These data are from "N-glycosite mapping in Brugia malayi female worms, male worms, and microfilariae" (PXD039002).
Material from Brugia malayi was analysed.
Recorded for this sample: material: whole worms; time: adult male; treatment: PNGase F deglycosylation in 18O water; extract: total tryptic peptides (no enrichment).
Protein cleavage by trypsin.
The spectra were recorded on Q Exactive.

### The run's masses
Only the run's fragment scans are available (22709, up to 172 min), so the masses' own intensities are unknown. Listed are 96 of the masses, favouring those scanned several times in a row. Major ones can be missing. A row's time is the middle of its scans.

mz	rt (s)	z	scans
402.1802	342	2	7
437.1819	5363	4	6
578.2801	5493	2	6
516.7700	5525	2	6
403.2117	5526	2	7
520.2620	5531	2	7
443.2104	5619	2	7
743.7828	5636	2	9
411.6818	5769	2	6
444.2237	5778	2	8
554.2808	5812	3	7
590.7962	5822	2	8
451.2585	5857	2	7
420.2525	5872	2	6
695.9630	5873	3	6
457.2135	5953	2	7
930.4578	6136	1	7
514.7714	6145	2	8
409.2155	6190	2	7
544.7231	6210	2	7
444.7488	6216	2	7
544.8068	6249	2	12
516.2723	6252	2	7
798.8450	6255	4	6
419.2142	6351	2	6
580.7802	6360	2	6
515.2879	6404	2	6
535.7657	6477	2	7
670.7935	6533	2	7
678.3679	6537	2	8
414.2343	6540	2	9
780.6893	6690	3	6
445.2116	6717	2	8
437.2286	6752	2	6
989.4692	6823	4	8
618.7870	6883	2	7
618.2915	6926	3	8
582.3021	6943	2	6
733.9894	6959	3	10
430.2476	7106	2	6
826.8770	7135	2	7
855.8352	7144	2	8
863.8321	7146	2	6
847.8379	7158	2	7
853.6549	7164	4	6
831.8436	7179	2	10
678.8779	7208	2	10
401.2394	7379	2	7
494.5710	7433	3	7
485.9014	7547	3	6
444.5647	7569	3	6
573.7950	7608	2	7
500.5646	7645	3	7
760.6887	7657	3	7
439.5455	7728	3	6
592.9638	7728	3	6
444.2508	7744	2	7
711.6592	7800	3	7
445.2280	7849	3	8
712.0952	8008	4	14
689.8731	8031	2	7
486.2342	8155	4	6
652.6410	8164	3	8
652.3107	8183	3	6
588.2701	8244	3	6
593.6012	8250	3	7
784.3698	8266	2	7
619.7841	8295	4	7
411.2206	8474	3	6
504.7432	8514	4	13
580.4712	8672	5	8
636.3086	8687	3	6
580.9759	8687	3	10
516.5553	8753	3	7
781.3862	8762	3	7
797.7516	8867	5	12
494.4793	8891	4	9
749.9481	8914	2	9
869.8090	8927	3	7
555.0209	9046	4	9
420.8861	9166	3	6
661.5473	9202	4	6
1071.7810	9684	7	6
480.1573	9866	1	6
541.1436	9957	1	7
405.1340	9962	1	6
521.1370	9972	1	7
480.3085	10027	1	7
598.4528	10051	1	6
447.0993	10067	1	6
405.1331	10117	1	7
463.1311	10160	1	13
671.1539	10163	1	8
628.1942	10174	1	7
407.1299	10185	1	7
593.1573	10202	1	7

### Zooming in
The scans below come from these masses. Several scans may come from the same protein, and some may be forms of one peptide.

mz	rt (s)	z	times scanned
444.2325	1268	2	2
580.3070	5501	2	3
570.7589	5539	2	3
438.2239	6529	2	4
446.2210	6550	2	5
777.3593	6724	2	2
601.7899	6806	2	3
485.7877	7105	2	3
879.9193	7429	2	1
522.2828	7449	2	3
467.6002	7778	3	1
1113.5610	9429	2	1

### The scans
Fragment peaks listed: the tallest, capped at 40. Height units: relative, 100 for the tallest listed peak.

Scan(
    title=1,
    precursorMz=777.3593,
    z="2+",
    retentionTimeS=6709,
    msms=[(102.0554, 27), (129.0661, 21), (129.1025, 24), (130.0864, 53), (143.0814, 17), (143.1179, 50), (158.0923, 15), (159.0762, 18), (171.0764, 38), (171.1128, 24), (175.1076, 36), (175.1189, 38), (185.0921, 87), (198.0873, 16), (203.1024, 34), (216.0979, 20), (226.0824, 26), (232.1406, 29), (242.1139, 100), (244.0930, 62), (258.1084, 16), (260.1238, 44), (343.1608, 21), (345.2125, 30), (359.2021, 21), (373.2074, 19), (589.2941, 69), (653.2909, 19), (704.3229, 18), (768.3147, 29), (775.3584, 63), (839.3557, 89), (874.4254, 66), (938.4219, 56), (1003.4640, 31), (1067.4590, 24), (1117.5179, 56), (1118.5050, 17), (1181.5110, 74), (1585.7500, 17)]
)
Ion assignments:
E immonium	102.0554
internal GI-CO	143.1179
y1-NH3+	158.0923
internal TG	159.0762
internal GI	171.1128
a2+	175.1076
y1+	175.1189
b2-H2O+	185.0921
b2+	203.1024
internal NE-CO	216.0979
internal NE-H2O	226.0824
b3-H2O+	242.1139
internal NE	244.0930
b3+	260.1238
internal NEV	343.1608
a4+	345.2125
y3-CH4SO+	359.2021
b4+	373.2074
y5-CH4SO+	589.2941
y5+	653.2909
y6-CH4SO+	704.3229
y6+	768.3147
y7-CH4SO+	775.3584
y7+	839.3557
y8-CH4SO+	874.4254
y8+	938.4219
y9-CH4SO+	1003.4640
y9+	1067.4590
y10+	1181.5110
Matches:
#1 TTGINEVADTETM[+15.9949]R	99%
Source protein: Bm3908 (Bm3908, A0A0H5SA23)

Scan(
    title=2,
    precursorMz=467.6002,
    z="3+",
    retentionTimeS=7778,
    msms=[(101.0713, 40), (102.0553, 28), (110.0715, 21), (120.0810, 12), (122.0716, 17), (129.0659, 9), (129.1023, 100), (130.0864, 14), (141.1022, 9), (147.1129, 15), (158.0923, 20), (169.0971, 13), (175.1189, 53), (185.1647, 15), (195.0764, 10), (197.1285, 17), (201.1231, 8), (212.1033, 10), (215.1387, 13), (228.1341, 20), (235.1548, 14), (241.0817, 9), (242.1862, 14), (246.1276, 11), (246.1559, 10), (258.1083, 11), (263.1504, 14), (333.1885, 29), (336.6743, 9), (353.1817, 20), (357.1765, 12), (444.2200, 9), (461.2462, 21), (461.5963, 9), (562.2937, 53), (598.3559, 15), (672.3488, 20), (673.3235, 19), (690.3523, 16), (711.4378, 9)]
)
Ion assignments:
Q immonium	101.0713
E immonium	102.0553
y1-NH3+	158.0923
y1+	175.1189
b2+	242.1862
y2+	246.1559
y3+	333.1885
y6-H2O++	336.6743
internal VQE	357.1765
y4-NH3+	444.2200
y4+	461.2462
p-H2O+++	461.5963
y5+	562.2937
b5+	598.3559
y6-NH3+	673.3235
y6+	690.3523
b6+	711.4378
Matches:
#1 LKVQEIQTQSAR	99%
Source protein: Bm3908 (Bm3908, A0A0H5SA23)

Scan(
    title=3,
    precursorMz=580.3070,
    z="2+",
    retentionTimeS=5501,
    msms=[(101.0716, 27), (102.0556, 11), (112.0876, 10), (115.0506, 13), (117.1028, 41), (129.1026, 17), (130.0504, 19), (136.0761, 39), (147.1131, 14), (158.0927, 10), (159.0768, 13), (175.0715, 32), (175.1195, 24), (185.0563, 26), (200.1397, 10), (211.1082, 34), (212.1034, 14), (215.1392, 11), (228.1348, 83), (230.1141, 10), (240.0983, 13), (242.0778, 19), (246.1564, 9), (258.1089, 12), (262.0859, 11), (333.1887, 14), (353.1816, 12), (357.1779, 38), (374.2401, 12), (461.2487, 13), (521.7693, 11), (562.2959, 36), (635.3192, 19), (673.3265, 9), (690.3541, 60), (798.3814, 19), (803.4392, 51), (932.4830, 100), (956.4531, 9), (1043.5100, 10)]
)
Relative to scan 2, the neutral mass is about 241.18 Da lighter. Recurring here: scan 2's y1+, y2+, y3+, y4+, y5+ and y6+. Moved by the same mass: scan 2's b5+ to 357.1779 (b3+ here).
Ion assignments:
Q immonium	101.0716
E immonium	102.0556
R-NH3 immonium	112.0876
y1-NH3+	158.0927
internal SA	159.0768
y1+	175.1195
a2+	200.1397
b2-NH3+	211.1082
internal QT-H2O	212.1034
b2+	228.1348
internal QT	230.1141
internal QE-H2O	240.0983
y2+	246.1564
internal QE	258.1089
y3+	333.1887
b3+	357.1779
y4+	461.2487
y9-H2O++	521.7693
y5+	562.2959
y6-NH3+	673.3265
y6+	690.3541
y7+	803.4392
y8+	932.4830
y9-NH3+	1043.5100
Matches:
#1 VQEIQTQSAR	99%
Source protein: Bm3908 (Bm3908, A0A0H5SA23)
Probable co-eluting peptide: DSGTYTC[+57.0215]NIK, 2+, precursor 579.76. Ions: y1+ 147.1131, y3+ 374.2401, y5+ 635.3192, y6+ 798.3814, y8+ 956.4531

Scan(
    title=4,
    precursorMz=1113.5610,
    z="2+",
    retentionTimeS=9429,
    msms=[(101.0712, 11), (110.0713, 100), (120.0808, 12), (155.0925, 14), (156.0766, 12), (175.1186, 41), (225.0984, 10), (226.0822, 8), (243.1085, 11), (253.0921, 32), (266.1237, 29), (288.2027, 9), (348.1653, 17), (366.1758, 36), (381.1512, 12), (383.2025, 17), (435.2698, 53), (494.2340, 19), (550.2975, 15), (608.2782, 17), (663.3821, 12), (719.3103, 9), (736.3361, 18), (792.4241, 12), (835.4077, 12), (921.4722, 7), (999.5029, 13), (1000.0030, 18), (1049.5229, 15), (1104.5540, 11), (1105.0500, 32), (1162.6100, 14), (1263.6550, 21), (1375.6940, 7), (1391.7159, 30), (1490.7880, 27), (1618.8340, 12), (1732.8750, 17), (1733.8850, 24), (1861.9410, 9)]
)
Ion assignments:
Q immonium	101.0712
H immonium	110.0713
F immonium	120.0808
y1+	175.1186
internal DH-CO	225.0984
internal QN	243.1085
internal DH	253.0921
internal HQ	266.1237
y2+	288.2027
b3-H2O+	348.1653
b3+	366.1758
internal DHQ	381.1512
y3+	435.2698
b4+	494.2340
y4+	550.2975
b5+	608.2782
y5+	663.3821
b6-NH3+	719.3103
b6+	736.3361
y6+	792.4241
b7+	835.4077
y7+	921.4722
y16++	999.5029
y16++ M+1	1000.0030
y8+	1049.5229
p-H2O++	1104.5540
p-NH3++	1105.0500
y9+	1162.6100
y10+	1263.6550
y11+	1391.7159
y12+	1490.7880
y13+	1618.8340
y14+	1732.8750
y14+ M+1	1733.8850
Matches:
#1 IDHQNQVQTLQEEIDFIR	99%
Source protein: Bm3908 (Bm3908, A0A0H5SA23)

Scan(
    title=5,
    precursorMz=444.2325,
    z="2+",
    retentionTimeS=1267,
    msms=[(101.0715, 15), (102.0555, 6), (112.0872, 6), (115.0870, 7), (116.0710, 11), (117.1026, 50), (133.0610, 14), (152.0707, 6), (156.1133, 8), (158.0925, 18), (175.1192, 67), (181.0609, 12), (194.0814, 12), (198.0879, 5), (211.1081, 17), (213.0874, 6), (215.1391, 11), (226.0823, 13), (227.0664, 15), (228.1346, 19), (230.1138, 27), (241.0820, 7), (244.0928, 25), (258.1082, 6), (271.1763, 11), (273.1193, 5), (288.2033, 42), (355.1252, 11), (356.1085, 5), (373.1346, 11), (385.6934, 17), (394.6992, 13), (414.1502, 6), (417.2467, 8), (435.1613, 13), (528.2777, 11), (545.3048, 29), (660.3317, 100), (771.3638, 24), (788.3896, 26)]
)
Ion assignments:
Q immonium	101.0715
E immonium	102.0555
R-NH3 immonium	112.0872
y1-NH3+	158.0925
y1+	175.1192
b2-NH3+	211.1081
b2+	228.1346
internal QE-CO	230.1138
internal QD	244.0928
internal QE	258.1082
y2-NH3+	271.1763
y2+	288.2033
internal DQE-H2O	355.1252
internal DQE	373.1346
y6-H2O++	385.6934
y6++	394.6992
y3+	417.2467
y4-NH3+	528.2777
y4+	545.3048
y5+	660.3317
y6-NH3+	771.3638
y6+	788.3896
Matches:
#1 VQDQEIR	99%
Source protein: Bm3908 (Bm3908, A0A0H5SA23)

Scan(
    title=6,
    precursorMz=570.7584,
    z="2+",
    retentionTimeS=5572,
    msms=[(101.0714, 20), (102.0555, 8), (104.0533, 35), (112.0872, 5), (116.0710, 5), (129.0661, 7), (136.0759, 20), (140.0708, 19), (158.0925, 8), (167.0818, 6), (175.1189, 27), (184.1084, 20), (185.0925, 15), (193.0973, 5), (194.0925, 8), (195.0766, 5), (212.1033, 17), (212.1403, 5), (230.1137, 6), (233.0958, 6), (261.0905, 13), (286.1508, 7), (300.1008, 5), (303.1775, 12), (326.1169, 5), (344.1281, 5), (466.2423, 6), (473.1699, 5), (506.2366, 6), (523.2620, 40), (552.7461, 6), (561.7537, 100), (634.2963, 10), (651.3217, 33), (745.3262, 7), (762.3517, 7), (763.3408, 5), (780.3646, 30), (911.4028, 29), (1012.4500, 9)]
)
Ion assignments:
a1+	101.0714
E immonium	102.0555
M immonium	104.0533
R-NH3 immonium	112.0872
Y immonium	136.0759
y1-NH3+	158.0925
y1+	175.1189
b2-H2O+	212.1033
b2+	230.1137
internal TM	233.0958
internal ME	261.0905
y2-NH3+	286.1508
y2+	303.1775
b3-NH3+	344.1281
y3+	466.2423
b4-NH3+	473.1699
y4-NH3+	506.2366
y4+	523.2620
p-H2O++	561.7537
y5-NH3+	634.2963
y5+	651.3217
y6-H2O+	762.3517
y6-NH3+	763.3408
y6+	780.3646
y7+	911.4028
y8+	1012.4500
Matches:
#1 QTMEQGYQR	99%
Source protein: Bm3908 (Bm3908, A0A0H5SA23)

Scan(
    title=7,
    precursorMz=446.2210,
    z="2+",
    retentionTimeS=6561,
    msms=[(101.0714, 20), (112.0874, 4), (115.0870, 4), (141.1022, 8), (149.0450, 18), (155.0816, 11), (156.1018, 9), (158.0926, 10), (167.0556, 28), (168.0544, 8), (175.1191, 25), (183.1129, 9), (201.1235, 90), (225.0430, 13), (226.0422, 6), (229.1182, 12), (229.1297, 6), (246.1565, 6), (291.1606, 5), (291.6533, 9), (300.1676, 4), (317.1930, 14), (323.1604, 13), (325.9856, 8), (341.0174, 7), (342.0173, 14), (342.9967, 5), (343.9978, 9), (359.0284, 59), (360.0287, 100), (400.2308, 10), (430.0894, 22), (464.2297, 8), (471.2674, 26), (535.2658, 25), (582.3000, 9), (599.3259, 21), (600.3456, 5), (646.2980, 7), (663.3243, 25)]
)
Ion assignments:
Q immonium	101.0714
R-NH3 immonium	112.0874
y1-NH3+	158.0926
y1+	175.1191
a2+	201.1235
b2+	229.1182
y2-NH3+	229.1297
y2+	246.1565
y3-NH3+	300.1676
y3+	317.1930
y4-CH4SO+	400.2308
y4+	464.2297
y5-CH4SO+	471.2674
y5+	535.2658
y6-CH4SO+	599.3259
y6+	663.3243
Matches:
#1 DLQAM[+15.9949]AAR	99%
Source protein: Bm3908 (Bm3908, A0A0H5SA23)

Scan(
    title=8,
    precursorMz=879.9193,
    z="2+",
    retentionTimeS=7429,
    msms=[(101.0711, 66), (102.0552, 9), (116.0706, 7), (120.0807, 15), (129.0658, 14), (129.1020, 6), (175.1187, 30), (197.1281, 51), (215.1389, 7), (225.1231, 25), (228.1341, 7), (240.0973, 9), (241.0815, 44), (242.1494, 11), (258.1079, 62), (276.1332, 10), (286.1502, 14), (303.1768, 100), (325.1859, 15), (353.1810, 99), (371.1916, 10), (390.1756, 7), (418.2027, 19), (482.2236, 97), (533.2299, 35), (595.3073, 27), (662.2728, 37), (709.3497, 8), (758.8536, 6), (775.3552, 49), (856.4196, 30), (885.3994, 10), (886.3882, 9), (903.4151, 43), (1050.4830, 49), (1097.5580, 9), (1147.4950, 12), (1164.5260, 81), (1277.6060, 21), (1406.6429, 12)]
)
Ion assignments:
Q immonium	101.0711
E immonium	102.0552
F immonium	120.0807
y1+	175.1187
a2+	197.1281
b2+	225.1231
internal LN	228.1341
internal QE-H2O	240.0973
internal IQ	242.1494
internal QE	258.1079
internal FQ	276.1332
y2-NH3+	286.1502
y2+	303.1768
a3+	325.1859
b3+	353.1810
internal IQE	371.1916
internal NFQ	390.1756
y3+	418.2027
b4+	482.2236
y4+	533.2299
b5+	595.3073
y5+	662.2728
b6+	709.3497
y12-H2O++	758.8536
y6+	775.3552
b7+	856.4196
y7-H2O+	885.3994
y7-NH3+	886.3882
y7+	903.4151
y8+	1050.4830
b9+	1097.5580
y9-NH3+	1147.4950
y9+	1164.5260
y10+	1277.6060
y11+	1406.6429
Matches:
#1 [-17.0265]-QIQELNFQLEDDQR	99%
Source protein: Bm3908 (Bm3908, A0A0H5SA23)

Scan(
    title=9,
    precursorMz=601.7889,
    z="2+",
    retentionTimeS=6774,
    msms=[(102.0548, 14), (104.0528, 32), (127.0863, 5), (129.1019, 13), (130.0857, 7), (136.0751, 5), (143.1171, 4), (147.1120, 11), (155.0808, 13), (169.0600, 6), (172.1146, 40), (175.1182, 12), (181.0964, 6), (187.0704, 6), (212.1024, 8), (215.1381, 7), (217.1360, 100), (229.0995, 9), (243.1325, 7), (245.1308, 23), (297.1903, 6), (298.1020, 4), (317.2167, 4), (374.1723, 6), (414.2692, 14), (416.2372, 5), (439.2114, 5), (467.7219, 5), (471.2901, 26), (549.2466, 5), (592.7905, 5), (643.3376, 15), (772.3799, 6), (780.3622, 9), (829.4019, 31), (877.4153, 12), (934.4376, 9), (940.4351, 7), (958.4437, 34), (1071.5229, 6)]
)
Ion assignments:
E immonium	102.0548
M immonium	104.0528
internal GP-CO	127.0863
y1-H2O+	129.1019
y1-NH3+	130.0857
y1+	147.1120
internal GP	155.0808
internal EG-H2O	169.0600
internal EG	187.0704
internal GPG	212.1024
internal LE-CO	215.1381
a2+	217.1360
internal LE	243.1325
b2+	245.1308
y3+	317.2167
b3+	374.1723
y4+	414.2692
y5+	471.2901
y7+	643.3376
y8+	772.3799
y9+	829.4019
y10-H2O+	940.4351
y10+	958.4437
y11+	1071.5229
Matches:
#1 MLEGEGDGPGLK	99%
Source protein: Bm3908 (Bm3908, A0A0H5SA23)

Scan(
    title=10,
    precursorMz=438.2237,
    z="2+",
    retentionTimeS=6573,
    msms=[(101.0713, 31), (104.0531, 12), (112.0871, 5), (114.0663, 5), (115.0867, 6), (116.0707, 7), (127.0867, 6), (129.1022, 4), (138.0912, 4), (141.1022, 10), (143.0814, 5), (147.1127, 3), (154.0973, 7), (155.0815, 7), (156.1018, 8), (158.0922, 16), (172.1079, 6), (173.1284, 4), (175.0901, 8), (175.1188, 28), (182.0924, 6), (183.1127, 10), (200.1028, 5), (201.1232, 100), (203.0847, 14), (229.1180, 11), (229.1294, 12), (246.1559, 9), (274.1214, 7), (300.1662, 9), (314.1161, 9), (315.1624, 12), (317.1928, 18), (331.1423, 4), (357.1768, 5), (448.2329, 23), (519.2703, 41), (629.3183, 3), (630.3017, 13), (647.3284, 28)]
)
Compared with scan 7, this peptide measures about 15.99 Da lighter. The peaks in common include that scan's b2+, y1+, y2+ and y3+. Shifted by that mass: scan 7's y4+ to 448.2329, y5+ to 519.2703, y6+ to 647.3284.
Ion assignments:
Q immonium	101.0713
M immonium	104.0531
R-NH3 immonium	112.0871
internal AA-CO	115.0867
internal AA	143.0814
y1-NH3+	158.0922
internal QA-CO	172.1079
internal AM-CO	175.0901
y1+	175.1188
internal QA	200.1028
a2+	201.1232
internal AM	203.0847
b2+	229.1180
y2-NH3+	229.1294
y2+	246.1559
internal AMA	274.1214
y3-NH3+	300.1662
y3+	317.1928
internal QAM	331.1423
b3+	357.1768
y4+	448.2329
y5+	519.2703
y6+	647.3284
Matches:
#1 DLQAMAAR	99%
Source protein: Bm3908 (Bm3908, A0A0H5SA23)

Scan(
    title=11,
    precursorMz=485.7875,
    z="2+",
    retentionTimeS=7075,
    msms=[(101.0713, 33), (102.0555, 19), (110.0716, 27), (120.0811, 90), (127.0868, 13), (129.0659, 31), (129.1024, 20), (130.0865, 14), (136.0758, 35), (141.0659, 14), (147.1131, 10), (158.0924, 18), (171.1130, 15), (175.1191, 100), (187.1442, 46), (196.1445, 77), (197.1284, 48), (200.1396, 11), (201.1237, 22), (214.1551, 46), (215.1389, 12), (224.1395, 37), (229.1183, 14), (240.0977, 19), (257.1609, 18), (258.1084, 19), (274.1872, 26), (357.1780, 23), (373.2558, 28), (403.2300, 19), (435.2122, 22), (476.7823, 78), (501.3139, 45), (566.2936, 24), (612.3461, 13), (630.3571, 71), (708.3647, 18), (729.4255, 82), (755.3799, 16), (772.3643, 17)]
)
Ion assignments:
a1+	101.0713
E immonium	102.0555
y1-NH3+	158.0924
y1+	175.1191
internal VE-CO	201.1237
a2+	214.1551
b2-H2O+	224.1395
internal VE	229.1183
internal EQ-H2O	240.0977
y2-NH3+	257.1609
internal EQ	258.1084
y2+	274.1872
internal VEQ	357.1780
y3+	373.2558
p-H2O++	476.7823
y4+	501.3139
y5-H2O+	612.3461
y5+	630.3571
y6+	729.4255
Matches:
#1 QLVEQVVR	99%
Source protein: Bm3908 (Bm3908, A0A0H5SA23)

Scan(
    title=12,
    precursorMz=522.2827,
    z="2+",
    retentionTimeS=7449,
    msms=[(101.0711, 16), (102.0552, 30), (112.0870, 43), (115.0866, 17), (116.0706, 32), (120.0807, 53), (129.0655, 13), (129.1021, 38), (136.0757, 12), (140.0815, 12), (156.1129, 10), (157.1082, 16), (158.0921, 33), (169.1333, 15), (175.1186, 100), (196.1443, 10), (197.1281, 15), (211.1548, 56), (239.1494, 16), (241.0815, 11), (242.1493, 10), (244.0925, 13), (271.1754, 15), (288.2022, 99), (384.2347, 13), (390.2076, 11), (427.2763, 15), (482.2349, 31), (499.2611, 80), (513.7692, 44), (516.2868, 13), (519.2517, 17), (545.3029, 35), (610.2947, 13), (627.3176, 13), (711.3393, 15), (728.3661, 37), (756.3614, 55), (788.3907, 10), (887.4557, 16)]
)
Relative to scan 5, this peptide measures about 156.10 Da heavier. Shared peaks include that scan's y1+, y2+, y4+ and y6+. Moved by the same mass: scan 5's b2+ to 384.2347 (b3+ here).
Ion assignments:
Q immonium	101.0711
E immonium	102.0552
R-NH3 immonium	112.0870
y1-H2O+	157.1082
y1-NH3+	158.0921
y1+	175.1186
b2-NH3+	239.1494
internal QD	244.0925
y2-NH3+	271.1754
y2+	288.2022
b3+	384.2347
b4-NH3+	482.2349
b4+	499.2611
p-NH3++	513.7692
y4+	545.3029
b5-NH3+	610.2947
b5+	627.3176
a6+	728.3661
b6+	756.3614
y6+	788.3907
y7+	887.4557
Matches:
#1 RVQDQEIR	99%
Source protein: Bm3908 (Bm3908, A0A0H5SA23)

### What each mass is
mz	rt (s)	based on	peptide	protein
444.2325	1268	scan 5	VQDQEIR	Bm3908 (A0A0H5SA23)
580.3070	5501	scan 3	VQEIQTQSAR	Bm3908 (A0A0H5SA23)
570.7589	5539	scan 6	QTMEQGYQR	Bm3908 (A0A0H5SA23)
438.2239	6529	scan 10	DLQAMAAR	Bm3908 (A0A0H5SA23)
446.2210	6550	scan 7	DLQAM[+15.9949]AAR	Bm3908 (A0A0H5SA23)
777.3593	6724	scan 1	TTGINEVADTETM[+15.9949]R	Bm3908 (A0A0H5SA23)
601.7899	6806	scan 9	MLEGEGDGPGLK	Bm3908 (A0A0H5SA23)
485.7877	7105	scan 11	QLVEQVVR	Bm3908 (A0A0H5SA23)
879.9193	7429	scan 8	[-17.0265]-QIQELNFQLEDDQR	Bm3908 (A0A0H5SA23)
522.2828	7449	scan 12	RVQDQEIR	Bm3908 (A0A0H5SA23)
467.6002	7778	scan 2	LKVQEIQTQSAR	Bm3908 (A0A0H5SA23)
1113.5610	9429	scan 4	IDHQNQVQTLQEEIDFIR	Bm3908 (A0A0H5SA23)

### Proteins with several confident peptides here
- Scans 1, 2, 3, 4, 5, 6, 7, 8, 9, 10, 11 and 12: 11 peptides of Bm3908 (Bm3908, A0A0H5SA23). These scans cover residues 224-257, 299-319, 349-362 and 409-442 of its 573 residues.